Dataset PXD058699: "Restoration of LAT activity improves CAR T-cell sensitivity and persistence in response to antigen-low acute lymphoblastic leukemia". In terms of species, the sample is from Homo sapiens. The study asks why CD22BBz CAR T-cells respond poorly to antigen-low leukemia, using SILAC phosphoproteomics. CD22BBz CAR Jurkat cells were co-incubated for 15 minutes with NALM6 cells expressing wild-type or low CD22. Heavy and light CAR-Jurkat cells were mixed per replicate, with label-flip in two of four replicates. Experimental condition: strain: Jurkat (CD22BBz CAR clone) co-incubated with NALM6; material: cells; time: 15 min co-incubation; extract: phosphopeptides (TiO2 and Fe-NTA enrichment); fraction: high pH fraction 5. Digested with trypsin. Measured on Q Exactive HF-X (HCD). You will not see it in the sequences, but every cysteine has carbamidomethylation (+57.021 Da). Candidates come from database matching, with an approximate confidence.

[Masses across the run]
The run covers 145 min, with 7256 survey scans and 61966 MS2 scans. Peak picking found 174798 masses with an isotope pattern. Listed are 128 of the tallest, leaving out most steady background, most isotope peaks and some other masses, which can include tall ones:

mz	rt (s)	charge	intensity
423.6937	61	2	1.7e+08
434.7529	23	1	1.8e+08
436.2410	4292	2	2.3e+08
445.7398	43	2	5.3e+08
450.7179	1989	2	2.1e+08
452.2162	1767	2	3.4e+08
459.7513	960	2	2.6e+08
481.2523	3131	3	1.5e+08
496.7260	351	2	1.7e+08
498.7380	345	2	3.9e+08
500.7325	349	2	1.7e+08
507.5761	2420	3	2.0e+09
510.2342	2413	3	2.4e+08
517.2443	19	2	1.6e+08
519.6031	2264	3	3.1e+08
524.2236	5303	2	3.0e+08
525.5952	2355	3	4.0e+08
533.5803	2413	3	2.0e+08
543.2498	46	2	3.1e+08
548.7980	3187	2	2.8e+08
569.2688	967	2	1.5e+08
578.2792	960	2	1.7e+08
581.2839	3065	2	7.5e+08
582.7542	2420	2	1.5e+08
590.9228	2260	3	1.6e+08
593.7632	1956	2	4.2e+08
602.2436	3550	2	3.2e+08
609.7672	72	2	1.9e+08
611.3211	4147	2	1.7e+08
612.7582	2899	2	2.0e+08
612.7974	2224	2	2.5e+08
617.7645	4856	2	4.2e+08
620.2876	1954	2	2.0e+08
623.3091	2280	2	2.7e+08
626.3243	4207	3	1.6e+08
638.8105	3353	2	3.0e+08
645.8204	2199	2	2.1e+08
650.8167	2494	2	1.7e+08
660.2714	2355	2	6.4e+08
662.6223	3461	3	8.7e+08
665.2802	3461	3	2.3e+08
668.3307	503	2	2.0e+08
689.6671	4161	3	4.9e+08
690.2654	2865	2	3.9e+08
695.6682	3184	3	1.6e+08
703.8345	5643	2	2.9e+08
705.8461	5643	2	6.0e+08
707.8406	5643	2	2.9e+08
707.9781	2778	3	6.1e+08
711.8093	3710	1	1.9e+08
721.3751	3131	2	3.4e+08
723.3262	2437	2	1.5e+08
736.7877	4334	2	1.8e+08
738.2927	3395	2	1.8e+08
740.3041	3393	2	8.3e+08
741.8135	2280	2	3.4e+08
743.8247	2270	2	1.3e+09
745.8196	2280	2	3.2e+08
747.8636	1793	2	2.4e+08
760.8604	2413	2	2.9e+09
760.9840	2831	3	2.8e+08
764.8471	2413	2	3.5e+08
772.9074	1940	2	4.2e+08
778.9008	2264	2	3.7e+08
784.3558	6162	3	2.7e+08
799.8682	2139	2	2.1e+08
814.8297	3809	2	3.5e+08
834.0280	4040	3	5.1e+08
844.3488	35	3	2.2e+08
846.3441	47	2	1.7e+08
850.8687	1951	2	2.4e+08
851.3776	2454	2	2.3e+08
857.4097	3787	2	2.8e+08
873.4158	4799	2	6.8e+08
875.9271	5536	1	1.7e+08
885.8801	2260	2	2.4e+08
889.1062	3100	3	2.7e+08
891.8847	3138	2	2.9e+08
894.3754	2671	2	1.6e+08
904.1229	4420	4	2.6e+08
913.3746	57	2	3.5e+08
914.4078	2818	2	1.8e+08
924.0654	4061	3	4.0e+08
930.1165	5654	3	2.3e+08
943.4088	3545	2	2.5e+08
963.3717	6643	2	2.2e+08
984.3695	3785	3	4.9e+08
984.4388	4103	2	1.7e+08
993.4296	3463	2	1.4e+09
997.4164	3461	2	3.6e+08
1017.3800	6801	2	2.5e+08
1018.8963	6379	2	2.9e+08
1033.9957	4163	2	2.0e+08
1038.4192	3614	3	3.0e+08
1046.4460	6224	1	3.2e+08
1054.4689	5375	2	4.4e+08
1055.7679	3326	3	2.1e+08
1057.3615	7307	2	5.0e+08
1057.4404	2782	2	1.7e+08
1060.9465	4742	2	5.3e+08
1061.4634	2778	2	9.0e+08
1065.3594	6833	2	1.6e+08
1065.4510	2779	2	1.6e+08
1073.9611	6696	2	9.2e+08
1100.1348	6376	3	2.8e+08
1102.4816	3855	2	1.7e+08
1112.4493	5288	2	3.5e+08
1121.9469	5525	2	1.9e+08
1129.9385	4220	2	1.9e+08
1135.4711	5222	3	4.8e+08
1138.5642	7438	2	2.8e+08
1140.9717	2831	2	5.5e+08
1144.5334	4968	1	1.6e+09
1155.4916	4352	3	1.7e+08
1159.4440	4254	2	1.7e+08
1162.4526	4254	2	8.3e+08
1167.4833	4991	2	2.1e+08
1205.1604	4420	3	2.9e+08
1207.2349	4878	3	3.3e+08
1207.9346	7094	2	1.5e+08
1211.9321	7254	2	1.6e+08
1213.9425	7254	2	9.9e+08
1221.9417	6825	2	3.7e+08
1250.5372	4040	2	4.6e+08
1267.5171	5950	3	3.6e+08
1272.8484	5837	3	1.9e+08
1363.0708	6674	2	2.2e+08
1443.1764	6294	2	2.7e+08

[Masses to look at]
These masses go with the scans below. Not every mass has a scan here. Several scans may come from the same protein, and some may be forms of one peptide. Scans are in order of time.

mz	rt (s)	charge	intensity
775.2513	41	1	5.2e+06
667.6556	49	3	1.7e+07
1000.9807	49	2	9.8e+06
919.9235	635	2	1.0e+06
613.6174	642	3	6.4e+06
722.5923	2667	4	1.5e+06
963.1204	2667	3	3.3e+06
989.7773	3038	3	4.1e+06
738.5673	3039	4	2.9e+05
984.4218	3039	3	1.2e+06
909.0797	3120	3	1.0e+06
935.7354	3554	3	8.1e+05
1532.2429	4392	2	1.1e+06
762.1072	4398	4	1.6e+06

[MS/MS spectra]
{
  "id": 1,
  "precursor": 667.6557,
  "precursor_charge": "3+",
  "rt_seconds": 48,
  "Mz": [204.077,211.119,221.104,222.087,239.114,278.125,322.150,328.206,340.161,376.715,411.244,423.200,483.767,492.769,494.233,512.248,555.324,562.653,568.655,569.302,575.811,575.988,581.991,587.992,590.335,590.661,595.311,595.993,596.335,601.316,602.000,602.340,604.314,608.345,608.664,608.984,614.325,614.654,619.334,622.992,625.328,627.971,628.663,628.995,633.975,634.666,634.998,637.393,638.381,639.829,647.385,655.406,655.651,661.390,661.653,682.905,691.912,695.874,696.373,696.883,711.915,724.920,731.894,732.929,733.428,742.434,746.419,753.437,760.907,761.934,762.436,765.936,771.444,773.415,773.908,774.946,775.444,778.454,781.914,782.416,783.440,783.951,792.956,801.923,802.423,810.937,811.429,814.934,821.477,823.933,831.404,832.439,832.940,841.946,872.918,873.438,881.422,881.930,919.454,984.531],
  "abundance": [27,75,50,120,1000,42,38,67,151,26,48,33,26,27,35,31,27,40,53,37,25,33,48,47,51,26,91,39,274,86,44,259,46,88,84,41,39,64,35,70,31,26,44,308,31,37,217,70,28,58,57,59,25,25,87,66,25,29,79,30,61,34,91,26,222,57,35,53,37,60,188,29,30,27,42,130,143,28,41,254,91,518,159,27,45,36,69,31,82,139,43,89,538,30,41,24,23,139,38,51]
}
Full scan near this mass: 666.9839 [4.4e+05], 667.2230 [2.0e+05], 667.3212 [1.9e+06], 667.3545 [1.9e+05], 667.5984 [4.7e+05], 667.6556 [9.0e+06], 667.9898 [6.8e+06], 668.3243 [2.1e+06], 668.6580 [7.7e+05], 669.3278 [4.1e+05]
Possible identities:
1. THTTALAGR(+6)S(ph)PS(ph)PASGR(+6)R(+6) (near certain)
Fragment assignments:
655.406	y6
328.206	y6^2
919.454	y8
831.404	y15^2
881.930	y16^2
633.975	y17^3
239.114	b2
340.161	b3
512.248	b5
625.328	b6
696.373	b7
637.393	y6-H2O
638.381	y6-NH3
821.477	y8-H3PO4
411.244	y8-H3PO4^2
604.314	y11-H3PO4^2
639.829	y12-H3PO4^2
731.894	y14-H3PO4^2
782.416	y15-H3PO4^2
832.940	y16-H3PO4^2
872.918	y16-H2O^2
322.150	b3-H2O
423.200	b4-H2O
494.233	b5-H2O
984.531	b10-H3PO4
492.769	b10-H3PO4^2
211.119	a2
634.998	precursor-H3PO4^3
661.653	precursor-H2O^3

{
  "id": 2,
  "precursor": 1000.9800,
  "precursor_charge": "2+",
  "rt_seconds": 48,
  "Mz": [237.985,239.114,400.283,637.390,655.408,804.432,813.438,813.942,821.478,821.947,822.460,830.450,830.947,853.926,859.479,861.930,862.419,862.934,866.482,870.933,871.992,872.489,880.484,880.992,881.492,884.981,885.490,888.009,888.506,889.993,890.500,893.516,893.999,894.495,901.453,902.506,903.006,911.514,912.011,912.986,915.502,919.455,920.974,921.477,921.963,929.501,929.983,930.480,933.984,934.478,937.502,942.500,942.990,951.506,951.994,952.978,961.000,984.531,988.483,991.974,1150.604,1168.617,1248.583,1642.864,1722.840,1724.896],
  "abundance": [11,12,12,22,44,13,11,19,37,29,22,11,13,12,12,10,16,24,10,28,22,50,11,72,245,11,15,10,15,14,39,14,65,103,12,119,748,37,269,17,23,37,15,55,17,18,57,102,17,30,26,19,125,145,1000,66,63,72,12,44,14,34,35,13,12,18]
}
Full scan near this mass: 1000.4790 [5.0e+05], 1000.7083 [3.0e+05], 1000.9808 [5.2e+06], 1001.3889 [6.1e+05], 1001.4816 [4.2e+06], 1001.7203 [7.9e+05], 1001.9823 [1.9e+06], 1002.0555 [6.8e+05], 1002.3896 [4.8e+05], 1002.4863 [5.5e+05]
The same neutral mass as scan 1, in a different charge state and at about the same time. The peaks in common include scan 1's b2, y6 and y8.
Possible identities:
1. THTTALAGR(+6)S(ph)PS(ph)PASGR(+6)R(+6) (toss-up)
2. THTTALAGR(+6)S(ph)PSPAS(ph)GR(+6)R(+6) (long shot)
Fragment assignments (best match):
400.283	y3
655.408	y6
919.455	y8
1248.583	y10
239.114	b2
915.502	b9
637.390	y6-H2O
821.478	y8-H3PO4
901.453	y8-H2O
988.483	y9-H3PO4
1150.604	y10-H3PO4
984.531	b10-H3PO4
1722.840	b17-H3PO4
861.930	b17-H3PO4^2
951.994	precursor-H3PO4^2
991.974	precursor-H2O^2

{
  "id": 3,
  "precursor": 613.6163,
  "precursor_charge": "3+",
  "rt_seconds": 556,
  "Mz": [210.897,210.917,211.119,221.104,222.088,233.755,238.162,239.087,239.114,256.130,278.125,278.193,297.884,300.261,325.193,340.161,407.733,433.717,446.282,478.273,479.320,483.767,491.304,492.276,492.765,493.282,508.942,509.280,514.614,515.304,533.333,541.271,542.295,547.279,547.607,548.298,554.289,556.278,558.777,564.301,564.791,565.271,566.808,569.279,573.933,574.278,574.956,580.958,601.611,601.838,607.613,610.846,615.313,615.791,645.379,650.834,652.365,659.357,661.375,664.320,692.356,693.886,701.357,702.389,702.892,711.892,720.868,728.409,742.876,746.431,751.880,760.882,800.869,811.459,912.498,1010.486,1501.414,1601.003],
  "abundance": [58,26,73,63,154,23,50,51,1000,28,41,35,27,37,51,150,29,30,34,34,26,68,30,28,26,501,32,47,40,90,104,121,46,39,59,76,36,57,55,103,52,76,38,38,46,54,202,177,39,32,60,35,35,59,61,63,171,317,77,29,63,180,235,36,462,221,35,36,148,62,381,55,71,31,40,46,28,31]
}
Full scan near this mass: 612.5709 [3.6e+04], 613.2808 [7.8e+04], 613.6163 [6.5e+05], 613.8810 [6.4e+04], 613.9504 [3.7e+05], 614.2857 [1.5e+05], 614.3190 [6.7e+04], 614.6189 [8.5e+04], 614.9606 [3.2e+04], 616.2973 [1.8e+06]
Relative to scan 1, the neutral mass is about 162.12 Da lighter. Recurring here: that scan's b2 and b3. Moved by the same mass, divided by the ion's charge: that scan's y6 to 493.282 (y5 here), y16^2 to 800.869 (y15^2 here).
Possible identities:
1. THTTALAGR(+6)S(ph)PS(ph)PASGR(+6) (very likely)
Fragment assignments:
238.162	y2
325.193	y3
493.282	y5
800.869	y15^2
239.114	b2
340.161	b3
659.357	y7-H3PO4
558.777	y11-H3PO4^2
615.313	y12-H3PO4^2
650.834	y13-H3PO4^2
701.357	y14-H3PO4^2
751.880	y15-H3PO4^2
221.104	b2-H2O
492.765	b10-H3PO4^2
211.119	a2
580.958	precursor-H3PO4^3
607.613	precursor-H2O^3
256.130	PAS internal

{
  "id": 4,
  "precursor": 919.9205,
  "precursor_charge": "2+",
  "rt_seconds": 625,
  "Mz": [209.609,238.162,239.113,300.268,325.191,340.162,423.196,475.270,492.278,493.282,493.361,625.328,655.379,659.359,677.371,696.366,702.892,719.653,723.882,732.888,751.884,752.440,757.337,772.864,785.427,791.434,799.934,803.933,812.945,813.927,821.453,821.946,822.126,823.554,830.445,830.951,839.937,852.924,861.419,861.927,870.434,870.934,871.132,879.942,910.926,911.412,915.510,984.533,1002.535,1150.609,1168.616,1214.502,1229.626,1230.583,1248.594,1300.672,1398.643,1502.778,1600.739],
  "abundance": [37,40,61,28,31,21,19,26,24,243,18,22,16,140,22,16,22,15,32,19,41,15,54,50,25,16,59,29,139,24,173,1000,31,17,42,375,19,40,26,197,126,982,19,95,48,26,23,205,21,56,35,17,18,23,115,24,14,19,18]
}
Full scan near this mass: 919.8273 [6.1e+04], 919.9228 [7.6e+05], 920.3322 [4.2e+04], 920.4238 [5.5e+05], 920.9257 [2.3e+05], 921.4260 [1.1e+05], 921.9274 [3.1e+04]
The same neutral mass as scan 3, at another charge. The peaks in common include that scan's b2, b3, y2, y3 and y5.
Possible identities:
1. THTTALAGR(+6)S(ph)PS(ph)PASGR(+6) (near certain)
Fragment assignments:
238.162	y2
325.191	y3
493.282	y5
757.337	y7
1214.502	y11
1398.643	y13
1600.739	y15
239.113	b2
340.162	b3
625.328	b6
696.366	b7
915.510	b9
475.270	y5-H2O
659.359	y7-H3PO4
1229.626	y12-H3PO4
1300.672	y13-H3PO4
1502.778	y15-H3PO4
751.884	y15-H3PO4^2
423.196	b4-H2O
984.533	b10-H3PO4
1248.594	b12-H3PO4
870.934	precursor-H3PO4^2
910.926	precursor-H2O^2
911.412	precursor-NH3^2

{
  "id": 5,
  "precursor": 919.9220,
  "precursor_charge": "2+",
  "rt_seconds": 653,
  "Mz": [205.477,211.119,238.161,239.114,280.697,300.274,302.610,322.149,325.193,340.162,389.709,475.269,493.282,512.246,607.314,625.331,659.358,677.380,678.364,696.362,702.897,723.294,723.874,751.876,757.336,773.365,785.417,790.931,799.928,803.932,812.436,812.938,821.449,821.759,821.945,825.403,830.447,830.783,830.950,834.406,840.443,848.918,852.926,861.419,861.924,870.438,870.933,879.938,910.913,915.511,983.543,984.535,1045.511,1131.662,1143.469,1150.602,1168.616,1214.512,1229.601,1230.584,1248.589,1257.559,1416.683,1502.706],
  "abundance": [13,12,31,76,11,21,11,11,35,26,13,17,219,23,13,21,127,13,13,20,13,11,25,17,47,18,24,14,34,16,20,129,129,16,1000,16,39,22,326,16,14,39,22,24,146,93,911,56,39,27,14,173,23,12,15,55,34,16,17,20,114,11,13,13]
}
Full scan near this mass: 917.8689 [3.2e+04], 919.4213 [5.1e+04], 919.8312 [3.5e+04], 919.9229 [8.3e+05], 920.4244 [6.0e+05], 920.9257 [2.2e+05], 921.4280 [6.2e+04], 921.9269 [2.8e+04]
Same neutral mass as scan 3, at another charge, but 2 min later. The peaks in common include scan 3's b2, b3, y2, y3 and y5.
Possible identities:
1. THTTALAGR(+6)S(ph)PS(ph)PASGR(+6) (near certain)
Fragment assignments:
238.161	y2
325.193	y3
493.282	y5
757.336	y7
1143.469	y10
1214.512	y11
239.114	b2
340.162	b3
512.246	b5
625.331	b6
696.362	b7
915.511	b9
475.269	y5-H2O
659.358	y7-H3PO4
751.876	y15-H3PO4^2
322.149	b3-H2O
607.314	b6-H2O
678.364	b7-H2O
984.535	b10-H3PO4
1248.589	b12-H3PO4
1416.683	b14-H3PO4
211.119	a2
870.933	precursor-H3PO4^2
910.913	precursor-H2O^2

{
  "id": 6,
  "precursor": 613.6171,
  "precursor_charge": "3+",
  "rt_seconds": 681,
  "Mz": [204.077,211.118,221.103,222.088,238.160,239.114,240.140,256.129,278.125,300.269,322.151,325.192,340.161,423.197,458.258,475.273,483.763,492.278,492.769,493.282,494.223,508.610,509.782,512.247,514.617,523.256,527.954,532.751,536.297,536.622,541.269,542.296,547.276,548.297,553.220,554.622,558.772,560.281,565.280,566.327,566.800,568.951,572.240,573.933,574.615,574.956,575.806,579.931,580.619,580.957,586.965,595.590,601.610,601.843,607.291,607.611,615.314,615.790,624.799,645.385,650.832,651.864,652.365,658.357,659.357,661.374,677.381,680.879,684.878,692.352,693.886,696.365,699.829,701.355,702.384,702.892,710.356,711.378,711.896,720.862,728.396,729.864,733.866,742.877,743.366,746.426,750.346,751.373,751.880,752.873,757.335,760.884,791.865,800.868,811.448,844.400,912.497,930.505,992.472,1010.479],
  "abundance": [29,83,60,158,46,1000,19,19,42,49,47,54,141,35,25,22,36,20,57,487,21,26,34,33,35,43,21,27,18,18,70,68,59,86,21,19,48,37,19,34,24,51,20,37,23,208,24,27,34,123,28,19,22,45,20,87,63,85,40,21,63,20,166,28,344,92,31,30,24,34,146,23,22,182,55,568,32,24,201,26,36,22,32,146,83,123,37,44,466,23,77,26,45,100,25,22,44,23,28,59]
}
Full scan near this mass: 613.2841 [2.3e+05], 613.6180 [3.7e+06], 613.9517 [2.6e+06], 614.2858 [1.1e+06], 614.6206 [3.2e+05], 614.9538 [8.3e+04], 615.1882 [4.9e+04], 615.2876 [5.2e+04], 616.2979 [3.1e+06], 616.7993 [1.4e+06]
The same neutral mass as scan 5, in a different charge state and at about the same time. Shared peaks include scan 5's b2, b3, b5, b7, y2, y3, y5 and y7.
Possible identities:
1. THTTALAGR(+6)S(ph)PS(ph)PASGR(+6) (near certain)
Fragment assignments:
238.160	y2
325.192	y3
493.282	y5
757.335	y7
572.240	y10^2
750.346	y14^2
800.868	y15^2
579.931	y16^3
239.114	b2
340.161	b3
512.247	b5
696.365	b7
458.258	b9^2
475.273	y5-H2O
659.357	y7-H3PO4
523.256	y10-H3PO4^2
558.772	y11-H3PO4^2
615.314	y12-H3PO4^2
650.832	y13-H3PO4^2
701.355	y14-H3PO4^2
751.880	y15-H3PO4^2
791.865	y15-H2O^2
221.103	b2-H2O
322.151	b3-H2O
423.197	b4-H2O
492.769	b10-H3PO4^2
532.751	b10-H2O^2
624.799	b12-H3PO4^2
211.118	a2
580.957	precursor-H3PO4^3
607.611	precursor-H2O^3
256.129	PAS internal

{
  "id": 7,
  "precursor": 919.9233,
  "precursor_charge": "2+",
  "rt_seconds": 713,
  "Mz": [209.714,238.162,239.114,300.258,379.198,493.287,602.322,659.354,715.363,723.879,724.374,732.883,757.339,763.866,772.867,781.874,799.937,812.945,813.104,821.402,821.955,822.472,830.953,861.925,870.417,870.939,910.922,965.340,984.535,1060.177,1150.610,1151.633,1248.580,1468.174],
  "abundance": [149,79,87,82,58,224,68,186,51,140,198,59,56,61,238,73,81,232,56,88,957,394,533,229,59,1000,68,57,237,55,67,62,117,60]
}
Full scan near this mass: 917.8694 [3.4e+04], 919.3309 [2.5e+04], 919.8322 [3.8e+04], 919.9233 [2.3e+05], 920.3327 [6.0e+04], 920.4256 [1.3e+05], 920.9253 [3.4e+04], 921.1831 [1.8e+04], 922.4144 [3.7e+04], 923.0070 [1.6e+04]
Same neutral mass as scan 6, at another charge. The peaks in common include scan 6's b2, y2, y5 and y7.
Possible identities:
1. THTTALAGR(+6)S(ph)PS(ph)PASGR(+6) (likely)
Fragment assignments:
238.162	y2
493.287	y5
757.339	y7
239.114	b2
379.198	y4-NH3
659.354	y7-H3PO4
984.535	b10-H3PO4
1248.580	b12-H3PO4
870.939	precursor-H3PO4^2
910.922	precursor-H2O^2

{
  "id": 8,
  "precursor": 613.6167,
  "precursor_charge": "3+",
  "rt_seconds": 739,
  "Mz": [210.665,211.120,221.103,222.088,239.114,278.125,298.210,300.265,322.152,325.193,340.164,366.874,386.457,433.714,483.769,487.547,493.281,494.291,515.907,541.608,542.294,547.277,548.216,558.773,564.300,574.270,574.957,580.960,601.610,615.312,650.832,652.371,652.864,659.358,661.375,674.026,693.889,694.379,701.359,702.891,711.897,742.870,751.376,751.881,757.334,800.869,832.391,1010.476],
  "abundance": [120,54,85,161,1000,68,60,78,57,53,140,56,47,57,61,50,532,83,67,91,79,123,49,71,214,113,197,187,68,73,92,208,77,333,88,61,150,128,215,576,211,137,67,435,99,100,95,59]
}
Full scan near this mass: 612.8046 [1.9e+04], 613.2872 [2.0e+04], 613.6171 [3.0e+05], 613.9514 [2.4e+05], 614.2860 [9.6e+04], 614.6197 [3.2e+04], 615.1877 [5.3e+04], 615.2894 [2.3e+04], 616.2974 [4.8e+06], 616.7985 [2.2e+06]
Same neutral mass as scan 5, at another charge. Shared peaks include scan 5's b2, b3, y3, y5 and y7.
Possible identities:
1. THTTALAGR(+6)S(ph)PS(ph)PASGR(+6) (very likely)
Fragment assignments:
325.193	y3
493.281	y5
757.334	y7
800.869	y15^2
239.114	b2
340.164	b3
659.358	y7-H3PO4
558.773	y11-H3PO4^2
615.312	y12-H3PO4^2
650.832	y13-H3PO4^2
701.359	y14-H3PO4^2
751.881	y15-H3PO4^2
221.103	b2-H2O
322.152	b3-H2O
211.120	a2
580.960	precursor-H3PO4^3

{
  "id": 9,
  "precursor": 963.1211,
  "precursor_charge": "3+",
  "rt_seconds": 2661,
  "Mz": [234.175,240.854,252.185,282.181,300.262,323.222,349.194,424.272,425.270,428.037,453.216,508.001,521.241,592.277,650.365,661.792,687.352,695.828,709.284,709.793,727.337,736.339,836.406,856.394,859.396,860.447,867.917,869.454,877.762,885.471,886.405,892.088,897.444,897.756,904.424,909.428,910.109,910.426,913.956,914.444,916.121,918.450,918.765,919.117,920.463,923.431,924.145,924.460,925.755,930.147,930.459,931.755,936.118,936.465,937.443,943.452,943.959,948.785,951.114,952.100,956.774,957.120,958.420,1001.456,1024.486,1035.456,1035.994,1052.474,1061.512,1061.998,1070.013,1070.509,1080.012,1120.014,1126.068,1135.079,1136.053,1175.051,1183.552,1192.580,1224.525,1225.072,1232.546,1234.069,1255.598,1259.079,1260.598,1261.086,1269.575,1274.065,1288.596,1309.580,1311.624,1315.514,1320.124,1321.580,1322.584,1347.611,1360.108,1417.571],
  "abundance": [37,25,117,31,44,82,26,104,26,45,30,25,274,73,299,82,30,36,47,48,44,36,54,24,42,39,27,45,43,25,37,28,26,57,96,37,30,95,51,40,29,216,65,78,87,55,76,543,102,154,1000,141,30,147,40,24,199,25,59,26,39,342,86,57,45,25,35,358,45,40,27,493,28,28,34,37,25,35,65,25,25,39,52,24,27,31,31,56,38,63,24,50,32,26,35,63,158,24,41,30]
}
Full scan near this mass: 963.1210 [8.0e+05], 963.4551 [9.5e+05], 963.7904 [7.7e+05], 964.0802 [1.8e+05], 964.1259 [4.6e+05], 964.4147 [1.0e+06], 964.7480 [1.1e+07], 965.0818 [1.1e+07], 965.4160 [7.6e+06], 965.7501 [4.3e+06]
Possible identities:
1. R(+6)GEGDAPFSEPGTTSTQR(+6)PSS(ph)PETATK(+4) (near certain)
Fragment assignments:
252.185	y2
323.222	y3
424.272	y4
650.365	y6
1001.456	y9
918.450	y17^2
349.194	b3
521.241	b5
592.277	b6
836.406	b8
923.431	b9
1052.474	b10
943.959	b18^2
1035.994	b20^2
1232.546	b23^2
234.175	y2-H2O
869.454	y17-H3PO4^2
909.428	y17-H2O^2
1135.079	y22-H3PO4^2
1175.051	y22-H2O^2
1192.580	y23-H3PO4^2
1261.086	y24-H2O^2
453.216	b9-H2O^2
1035.456	b10-NH3
695.828	b14-H2O^2
1070.509	b21-H3PO4^2
1183.552	b23-H3PO4^2
1234.069	b24-H3PO4^2
1274.065	b24-H2O^2
1309.580	b25-H2O^2
1320.124	b26-H3PO4^2
1360.108	b26-H2O^2
1024.486	a10
930.459	precursor-H3PO4^3
957.120	precursor-H2O^3

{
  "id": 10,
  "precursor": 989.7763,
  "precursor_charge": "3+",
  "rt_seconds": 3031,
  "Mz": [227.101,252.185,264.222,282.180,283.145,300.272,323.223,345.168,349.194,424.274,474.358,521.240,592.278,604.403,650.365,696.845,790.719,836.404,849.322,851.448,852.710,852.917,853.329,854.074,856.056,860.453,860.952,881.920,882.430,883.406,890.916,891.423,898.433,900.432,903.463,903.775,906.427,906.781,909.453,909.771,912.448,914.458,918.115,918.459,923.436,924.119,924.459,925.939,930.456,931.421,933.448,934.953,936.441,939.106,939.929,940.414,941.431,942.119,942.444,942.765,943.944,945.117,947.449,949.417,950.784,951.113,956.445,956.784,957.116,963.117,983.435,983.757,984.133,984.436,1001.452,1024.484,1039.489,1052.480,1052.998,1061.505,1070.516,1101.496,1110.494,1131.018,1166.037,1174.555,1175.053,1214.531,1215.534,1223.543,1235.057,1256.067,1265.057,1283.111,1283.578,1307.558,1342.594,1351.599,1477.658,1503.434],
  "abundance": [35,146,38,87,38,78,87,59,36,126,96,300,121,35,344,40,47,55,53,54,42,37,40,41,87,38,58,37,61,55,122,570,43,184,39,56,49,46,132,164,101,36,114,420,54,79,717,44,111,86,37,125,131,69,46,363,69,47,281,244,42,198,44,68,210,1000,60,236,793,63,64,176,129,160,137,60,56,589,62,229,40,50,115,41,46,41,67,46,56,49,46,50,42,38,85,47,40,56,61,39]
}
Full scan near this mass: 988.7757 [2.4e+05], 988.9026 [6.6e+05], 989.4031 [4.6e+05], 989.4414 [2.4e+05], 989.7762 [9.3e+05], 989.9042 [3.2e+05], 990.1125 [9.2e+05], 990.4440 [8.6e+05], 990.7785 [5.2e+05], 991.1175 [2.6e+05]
Possible identities:
1. R(+6)GEGDAPFSEPGTTS(ph)TQR(+6)PSS(ph)PETATK(+4) (toss-up)
2. R(+6)GEGDAPFSEPGT(ph)TSTQR(+6)PSS(ph)PETATK(+4) (long shot)
3. R(+6)GEGDAPFSEPGTT(ph)STQR(+6)PSS(ph)PETATK(+4) (long shot)
4. R(+6)GEGDAPFSEPGTTS(ph)TQR(+6)PS(ph)SPETATK(+4) (long shot)
Fragment assignments (best match):
252.185	y2
323.223	y3
424.274	y4
650.365	y6
1001.452	y9
696.845	y12^2
349.194	b3
521.240	b5
592.278	b6
345.168	b7^2
836.404	b8
923.436	b9
1052.480	b10
903.463	y9-H3PO4
983.435	y9-H2O
984.436	y9-NH3
909.453	y17-H3PO4^2
949.417	y17-H2O^2
1175.053	y22-H3PO4^2
1215.534	y22-NH3^2
1477.658	b15-H3PO4
934.953	b18-H3PO4^2
1110.494	b21-H3PO4^2
1223.543	b23-H3PO4^2
1024.484	a10
957.116	precursor-H3PO4^3

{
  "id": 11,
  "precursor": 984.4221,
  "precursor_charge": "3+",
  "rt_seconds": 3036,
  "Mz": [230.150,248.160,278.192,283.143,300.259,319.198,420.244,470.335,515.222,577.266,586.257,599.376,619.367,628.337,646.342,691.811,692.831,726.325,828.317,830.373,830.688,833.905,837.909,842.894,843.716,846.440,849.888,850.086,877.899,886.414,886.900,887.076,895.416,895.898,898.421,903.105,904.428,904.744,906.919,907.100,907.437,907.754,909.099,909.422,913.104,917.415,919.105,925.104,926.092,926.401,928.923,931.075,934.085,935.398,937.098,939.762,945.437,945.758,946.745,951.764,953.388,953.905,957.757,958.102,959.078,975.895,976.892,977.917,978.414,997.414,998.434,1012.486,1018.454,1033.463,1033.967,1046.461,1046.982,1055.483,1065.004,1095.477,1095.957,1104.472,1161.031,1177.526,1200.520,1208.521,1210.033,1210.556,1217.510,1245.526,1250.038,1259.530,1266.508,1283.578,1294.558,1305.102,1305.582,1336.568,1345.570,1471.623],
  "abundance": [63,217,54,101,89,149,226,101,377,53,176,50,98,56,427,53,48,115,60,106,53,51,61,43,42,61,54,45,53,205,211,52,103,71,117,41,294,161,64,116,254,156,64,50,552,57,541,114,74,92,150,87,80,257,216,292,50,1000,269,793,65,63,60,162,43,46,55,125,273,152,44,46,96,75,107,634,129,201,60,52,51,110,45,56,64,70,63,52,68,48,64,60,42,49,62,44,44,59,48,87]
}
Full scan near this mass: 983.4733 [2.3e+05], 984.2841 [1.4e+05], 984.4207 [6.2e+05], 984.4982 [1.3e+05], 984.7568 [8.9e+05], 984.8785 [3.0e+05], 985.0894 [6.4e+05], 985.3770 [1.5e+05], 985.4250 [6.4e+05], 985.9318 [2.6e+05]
Possible identities:
1. RGEGDAPFSEPGTTS(ph)TQRPSS(ph)PETATK (toss-up)
2. RGEGDAPFSEPGTTST(ph)QRPSS(ph)PETATK (long shot)
3. RGEGDAPFSEPGT(ph)TSTQRPSS(ph)PETATK (long shot)
4. RGEGDAPFSEPGTT(ph)STQRPSS(ph)PETATK (long shot)
Fragment assignments (best match):
248.160	y2
319.198	y3
420.244	y4
646.342	y6
997.414	y9
577.266	y10^2
691.811	y12^2
953.388	y17^2
515.222	b5
586.257	b6
830.373	b8
917.415	b9
1046.461	b10
1200.520	b12
977.917	b18^2
1266.508	b23^2
230.150	y2-H2O
628.337	y6-H2O
726.325	y13-H3PO4^2
904.428	y17-H3PO4^2
1210.033	y22-H2O^2
1283.578	b13-H2O
1471.623	b15-H3PO4
928.923	b18-H3PO4^2
1104.472	b21-H3PO4^2
1217.510	b23-H3PO4^2
1018.454	a10
951.764	precursor-H3PO4^3
978.414	precursor-H2O^3

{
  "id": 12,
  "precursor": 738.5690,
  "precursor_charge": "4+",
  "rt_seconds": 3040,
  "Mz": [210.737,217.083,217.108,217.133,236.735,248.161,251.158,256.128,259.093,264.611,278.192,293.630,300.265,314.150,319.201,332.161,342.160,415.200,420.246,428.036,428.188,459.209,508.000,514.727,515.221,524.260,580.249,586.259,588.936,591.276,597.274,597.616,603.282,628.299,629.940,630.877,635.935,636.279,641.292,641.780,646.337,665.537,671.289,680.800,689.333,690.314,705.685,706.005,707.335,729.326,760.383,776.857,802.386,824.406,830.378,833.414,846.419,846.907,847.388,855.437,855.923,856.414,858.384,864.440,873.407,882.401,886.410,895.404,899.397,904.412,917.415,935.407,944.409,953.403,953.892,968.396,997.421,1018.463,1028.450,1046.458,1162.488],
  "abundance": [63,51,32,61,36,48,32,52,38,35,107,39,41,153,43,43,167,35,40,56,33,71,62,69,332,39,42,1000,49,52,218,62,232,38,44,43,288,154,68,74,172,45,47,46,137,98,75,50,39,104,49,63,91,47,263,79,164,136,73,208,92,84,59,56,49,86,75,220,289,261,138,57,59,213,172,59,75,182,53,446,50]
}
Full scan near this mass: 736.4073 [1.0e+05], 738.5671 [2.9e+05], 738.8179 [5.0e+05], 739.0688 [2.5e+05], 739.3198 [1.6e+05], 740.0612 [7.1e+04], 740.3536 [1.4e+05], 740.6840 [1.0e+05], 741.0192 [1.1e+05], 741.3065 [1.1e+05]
Possible identities:
1. RGEGDAPFSEPGTTS(ph)TQRPSS(ph)PETATK (toss-up)
2. RGEGDAPFSEPGTT(ph)STQRPSS(ph)PETATK (long shot)
3. RGEGDAPFSEPGTTST(ph)QRPSS(ph)PETATK (long shot)
4. RGEGDAPFSEPGTTS(ph)TQRPS(ph)SPETATK (long shot)
Fragment assignments (best match):
248.161	y2
319.201	y3
420.246	y4
646.337	y6
997.421	y9
641.292	y11^2
953.403	y17^2
635.935	y17^3
515.221	b5
586.259	b6
293.630	b6^2
342.160	b7^2
830.378	b8
917.415	b9
459.209	b9^2
1046.458	b10
802.386	y8-H3PO4
776.857	y14-H3PO4^2
904.412	y17-H3PO4^2
944.409	y17-H2O^2
899.397	b9-H2O
1028.450	b10-H2O
514.727	b10-H2O^2
1018.463	a10
217.083	SE internal
256.128	PGT internal
314.150	PFS-H2O internal
332.161	PFS internal

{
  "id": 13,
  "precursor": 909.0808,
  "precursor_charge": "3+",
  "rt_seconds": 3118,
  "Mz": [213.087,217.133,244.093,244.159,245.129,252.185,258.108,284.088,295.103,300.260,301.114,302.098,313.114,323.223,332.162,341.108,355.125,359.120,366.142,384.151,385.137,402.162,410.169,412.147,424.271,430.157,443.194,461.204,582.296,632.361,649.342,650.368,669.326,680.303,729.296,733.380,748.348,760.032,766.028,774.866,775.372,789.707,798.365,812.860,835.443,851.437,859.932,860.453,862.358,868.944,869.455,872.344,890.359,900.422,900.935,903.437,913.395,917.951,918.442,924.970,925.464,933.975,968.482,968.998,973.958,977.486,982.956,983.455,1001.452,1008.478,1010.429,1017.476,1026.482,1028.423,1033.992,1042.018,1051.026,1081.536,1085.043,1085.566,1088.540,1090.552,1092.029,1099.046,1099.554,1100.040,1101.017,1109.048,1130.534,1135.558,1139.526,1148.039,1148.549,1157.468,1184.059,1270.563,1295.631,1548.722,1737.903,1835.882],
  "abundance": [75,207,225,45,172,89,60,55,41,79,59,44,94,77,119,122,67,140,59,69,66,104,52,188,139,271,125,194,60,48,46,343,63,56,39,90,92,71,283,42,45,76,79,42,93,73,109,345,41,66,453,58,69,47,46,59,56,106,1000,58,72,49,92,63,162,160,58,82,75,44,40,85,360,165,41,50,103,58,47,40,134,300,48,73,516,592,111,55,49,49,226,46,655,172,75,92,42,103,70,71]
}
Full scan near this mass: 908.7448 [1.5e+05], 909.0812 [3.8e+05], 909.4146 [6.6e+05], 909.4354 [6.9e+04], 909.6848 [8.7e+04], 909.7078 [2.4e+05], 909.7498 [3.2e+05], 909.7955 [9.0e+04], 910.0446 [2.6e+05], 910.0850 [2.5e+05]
Against scan 9, this peptide measures about 162.12 Da lighter. The peaks in common include scan 9's y2, y3, y4, y6, y9 and y17^2. Moved by the same mass: that scan's b5 to 359.120 (b4 here), b6 to 430.157 (b5 here), b10 to 890.359 (b9 here).
Possible identities:
1. GEGDAPFSEPGTTSTQR(+6)PSS(ph)PETATK(+4) (very likely)
2. GEGDAPFSEPGTTSTQR(+6)PS(ph)SPETATK(+4) (long shot)
Fragment assignments (best match):
252.185	y2
323.223	y3
424.271	y4
650.368	y6
1001.452	y9
582.296	y10^2
1835.882	y17
918.442	y17^2
982.956	y18^2
1026.482	y19^2
1148.549	y21^2
1184.059	y22^2
244.093	b3
359.120	b4
430.157	b5
890.359	b9
632.361	y6-H2O
1737.903	y17-H3PO4
869.455	y17-H3PO4^2
933.975	y18-H3PO4^2
973.958	y18-H2O^2
977.486	y19-H3PO4^2
1017.476	y19-H2O^2
1051.026	y20-H3PO4^2
1099.554	y21-H3PO4^2
1139.526	y21-H2O^2
341.108	b4-H2O
412.147	b5-H2O
872.344	b9-H2O
402.162	a5
862.358	a9
217.133	PF-CO internal
245.129	PF internal
284.088	EGD-H2O internal
302.098	EGD internal
332.162	PFS internal
461.204	PFSE internal
983.455	y18^2 isotope

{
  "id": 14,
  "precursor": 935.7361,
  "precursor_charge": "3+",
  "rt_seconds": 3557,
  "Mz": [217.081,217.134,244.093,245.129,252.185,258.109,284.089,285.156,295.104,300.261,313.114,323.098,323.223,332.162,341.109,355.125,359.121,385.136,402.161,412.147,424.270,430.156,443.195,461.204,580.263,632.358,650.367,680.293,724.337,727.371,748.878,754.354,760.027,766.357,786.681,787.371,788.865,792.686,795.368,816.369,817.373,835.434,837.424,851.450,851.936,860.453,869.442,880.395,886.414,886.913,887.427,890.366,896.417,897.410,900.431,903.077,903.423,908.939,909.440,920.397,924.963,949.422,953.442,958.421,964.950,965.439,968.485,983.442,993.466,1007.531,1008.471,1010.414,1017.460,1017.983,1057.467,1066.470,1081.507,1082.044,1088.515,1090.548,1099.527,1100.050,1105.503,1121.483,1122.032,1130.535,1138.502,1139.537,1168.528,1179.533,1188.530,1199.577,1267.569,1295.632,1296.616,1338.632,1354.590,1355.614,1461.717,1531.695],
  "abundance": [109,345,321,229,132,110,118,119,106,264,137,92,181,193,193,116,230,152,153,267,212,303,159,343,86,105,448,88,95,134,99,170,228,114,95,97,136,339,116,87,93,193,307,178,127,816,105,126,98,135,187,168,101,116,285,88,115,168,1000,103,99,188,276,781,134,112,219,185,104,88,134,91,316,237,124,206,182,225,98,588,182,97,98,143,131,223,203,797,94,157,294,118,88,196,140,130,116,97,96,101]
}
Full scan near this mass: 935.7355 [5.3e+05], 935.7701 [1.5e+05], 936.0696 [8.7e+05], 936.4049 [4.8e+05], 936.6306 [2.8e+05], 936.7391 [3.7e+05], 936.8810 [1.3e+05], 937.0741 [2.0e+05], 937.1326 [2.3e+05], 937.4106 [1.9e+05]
Against scan 13, the neutral mass is about 79.97 Da heavier. Shared peaks include that scan's b3, b4, b5, b9, y2, y3, y4 and y6. Moved by the same mass, divided by the ion's charge: scan 13's y17^2 to 958.421, y19^2 to 1066.470, y21^2 to 1188.530.
Possible identities:
1. GEGDAPFSEPGTTSTQR(+6)PS(ph)S(ph)PETATK(+4) (likely)
2. GEGDAPFSEPGTTS(ph)TQR(+6)PSS(ph)PETATK(+4) (long shot)
3. GEGDAPFSEPGTTST(ph)QR(+6)PSS(ph)PETATK(+4) (long shot)
Fragment assignments (best match):
252.185	y2
323.223	y3
424.270	y4
650.367	y6
817.373	y7
958.421	y17^2
1066.470	y19^2
1188.530	y21^2
244.093	b3
359.121	b4
430.156	b5
890.366	b9
632.358	y6-H2O
983.442	y9-H3PO4
1354.590	y11-NH3
1461.717	y13-H3PO4
909.440	y17-H3PO4^2
949.422	y17-H2O^2
1017.460	y19-H3PO4^2
1057.467	y19-H2O^2
1139.537	y21-H3PO4^2
1179.533	y21-H2O^2
341.109	b4-H2O
412.147	b5-H2O
402.161	a5
903.077	precursor-H3PO4^3
332.162	PFS internal
461.204	PFSE internal

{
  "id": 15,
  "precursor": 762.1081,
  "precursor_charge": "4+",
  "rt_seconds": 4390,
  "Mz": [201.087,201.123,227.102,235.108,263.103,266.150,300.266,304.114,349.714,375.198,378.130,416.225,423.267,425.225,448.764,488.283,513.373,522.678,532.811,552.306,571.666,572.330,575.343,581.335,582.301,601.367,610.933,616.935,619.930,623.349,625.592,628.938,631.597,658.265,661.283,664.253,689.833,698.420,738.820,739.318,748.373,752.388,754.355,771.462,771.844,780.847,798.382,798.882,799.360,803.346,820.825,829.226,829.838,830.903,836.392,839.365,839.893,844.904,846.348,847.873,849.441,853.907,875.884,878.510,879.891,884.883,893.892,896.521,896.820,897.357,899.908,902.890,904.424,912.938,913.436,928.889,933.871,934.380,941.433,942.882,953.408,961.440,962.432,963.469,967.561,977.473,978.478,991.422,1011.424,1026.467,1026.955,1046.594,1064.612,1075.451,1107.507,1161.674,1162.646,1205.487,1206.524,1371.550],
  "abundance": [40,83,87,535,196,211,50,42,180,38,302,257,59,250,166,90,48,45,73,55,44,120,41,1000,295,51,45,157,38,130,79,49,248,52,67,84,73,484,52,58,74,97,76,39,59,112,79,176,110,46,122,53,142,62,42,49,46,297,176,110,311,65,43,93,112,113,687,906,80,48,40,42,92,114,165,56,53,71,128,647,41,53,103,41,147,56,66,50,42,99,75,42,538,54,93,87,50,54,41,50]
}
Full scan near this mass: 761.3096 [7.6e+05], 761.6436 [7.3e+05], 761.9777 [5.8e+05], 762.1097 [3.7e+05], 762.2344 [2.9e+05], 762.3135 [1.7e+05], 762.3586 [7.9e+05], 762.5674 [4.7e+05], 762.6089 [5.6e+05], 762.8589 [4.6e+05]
Possible identities:
1. SATRPS(ph)PS(ph)PERSSTGPEPPAPTPLLAER (likely)
2. SATRPS(ph)PSPERSS(ph)TGPEPPAPTPLLAER (long shot)
3. SATRPS(ph)PSPERS(ph)STGPEPPAPTPLLAER (long shot)
Fragment assignments (best match):
375.198	y3
488.283	y4
601.367	y5
698.420	y6
349.714	y6^2
896.521	y8
448.764	y8^2
967.561	y9
1064.612	y10
532.811	y10^2
1161.674	y11
581.335	y11^2
416.225	b4
829.838	b15^2
942.882	b17^2
1075.451	b20^2
878.510	y8-H2O
1046.594	y10-H2O
572.330	y11-H2O^2
582.301	b6-H3PO4
846.348	b8-H3PO4
780.847	b15-H3PO4^2
820.825	b15-H2O^2
893.892	b17-H3PO4^2
933.871	b17-H2O^2
1026.467	b20-H3PO4^2
201.087	AE internal
227.102	PE internal
266.150	PPA internal
934.380	b17-H2O^2 isotope

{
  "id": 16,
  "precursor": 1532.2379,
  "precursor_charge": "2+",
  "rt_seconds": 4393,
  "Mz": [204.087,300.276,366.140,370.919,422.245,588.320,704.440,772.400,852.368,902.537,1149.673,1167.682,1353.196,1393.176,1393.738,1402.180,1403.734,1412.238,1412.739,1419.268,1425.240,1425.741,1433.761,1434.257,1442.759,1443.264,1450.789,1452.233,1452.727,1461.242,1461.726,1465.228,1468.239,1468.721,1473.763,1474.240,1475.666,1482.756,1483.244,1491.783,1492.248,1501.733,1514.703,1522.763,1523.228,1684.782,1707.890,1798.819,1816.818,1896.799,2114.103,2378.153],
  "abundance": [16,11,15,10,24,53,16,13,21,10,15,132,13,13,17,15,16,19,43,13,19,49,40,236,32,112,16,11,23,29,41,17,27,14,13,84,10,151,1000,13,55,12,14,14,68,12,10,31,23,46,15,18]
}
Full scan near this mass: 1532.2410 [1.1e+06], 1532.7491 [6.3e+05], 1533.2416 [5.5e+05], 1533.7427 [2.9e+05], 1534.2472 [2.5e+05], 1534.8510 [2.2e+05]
Possible identities:
1. SATR(+6)PS(ph)PSPER(+6)S(ph)STGPEPPAPTPLLAER(+6) (long shot)
2. SATR(+6)PS(ph)PS(ph)PER(+6)SSTGPEPPAPTPLLAER(+6) (long shot)
3. SATR(+6)PS(ph)PSPER(+6)SS(ph)TGPEPPAPTPLLAER(+6) (long shot)
4. SATR(+6)PS(ph)PSPER(+6)SST(ph)GPEPPAPTPLLAER(+6) (long shot)
Fragment assignments (best match):
704.440	y6
902.537	y8
1167.682	y11
1450.789	y14
2378.153	y22
422.245	b4
1896.799	b17
1149.673	y11-H2O
1433.761	y14-NH3
1707.890	y17-H3PO4
588.320	b6-H3PO4
772.400	b8-H3PO4
852.368	b8-H2O
1798.819	b17-H3PO4
1393.176	b27-H3PO4^2
1483.244	precursor-H3PO4^2
1523.228	precursor-H2O^2

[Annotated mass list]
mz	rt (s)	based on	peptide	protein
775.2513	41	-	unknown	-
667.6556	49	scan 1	THTTALAGR(+6)S(ph)PS(ph)PASGR(+6)R(+6)	SRRM2
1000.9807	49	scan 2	THTTALAGR(+6)S(ph)PS(ph)PASGR(+6)R(+6) (site uncertain)	SRRM2
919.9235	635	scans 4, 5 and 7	THTTALAGR(+6)S(ph)PS(ph)PASGR(+6)	SRRM2
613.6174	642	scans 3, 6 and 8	THTTALAGR(+6)S(ph)PS(ph)PASGR(+6)	SRRM2
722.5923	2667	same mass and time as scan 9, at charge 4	R(+6)GEGDAPFSEPGTTSTQR(+6)PSS(ph)PETATK(+4)	SRRM2
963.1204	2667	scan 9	R(+6)GEGDAPFSEPGTTSTQR(+6)PSS(ph)PETATK(+4)	SRRM2
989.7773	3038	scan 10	R(+6)GEGDAPFSEPGTTS(ph)TQR(+6)PSS(ph)PETATK(+4) (site uncertain)	SRRM2
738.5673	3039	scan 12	RGEGDAPFSEPGTTS(ph)TQRPSS(ph)PETATK (site uncertain)	SRRM2
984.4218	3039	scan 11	RGEGDAPFSEPGTTS(ph)TQRPSS(ph)PETATK (site uncertain)	SRRM2
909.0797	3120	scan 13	GEGDAPFSEPGTTSTQR(+6)PSS(ph)PETATK(+4) (site uncertain)	SRRM2
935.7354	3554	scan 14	GEGDAPFSEPGTTSTQR(+6)PS(ph)S(ph)PETATK(+4) (site uncertain)	SRRM2
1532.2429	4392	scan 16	SATR(+6)PS(ph)PSPER(+6)S(ph)STGPEPPAPTPLLAER(+6) (only a guess)	SRRM2, if the peptide is right
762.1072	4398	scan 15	SATRPS(ph)PS(ph)PERSSTGPEPPAPTPLLAER (uncertain)	SRRM2, if the peptide is right

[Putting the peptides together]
- Scans 1, 2, 3, 4, 5, 6, 8, 9, 10, 11, 12, 13 and 14: 4 peptides of Serine/arginine repetitive matrix protein 2 (SRRM2, Q9UQ35). These scans cover residues 286-329 of its 2752 residues. Scans 7, 15 and 16 may belong here too.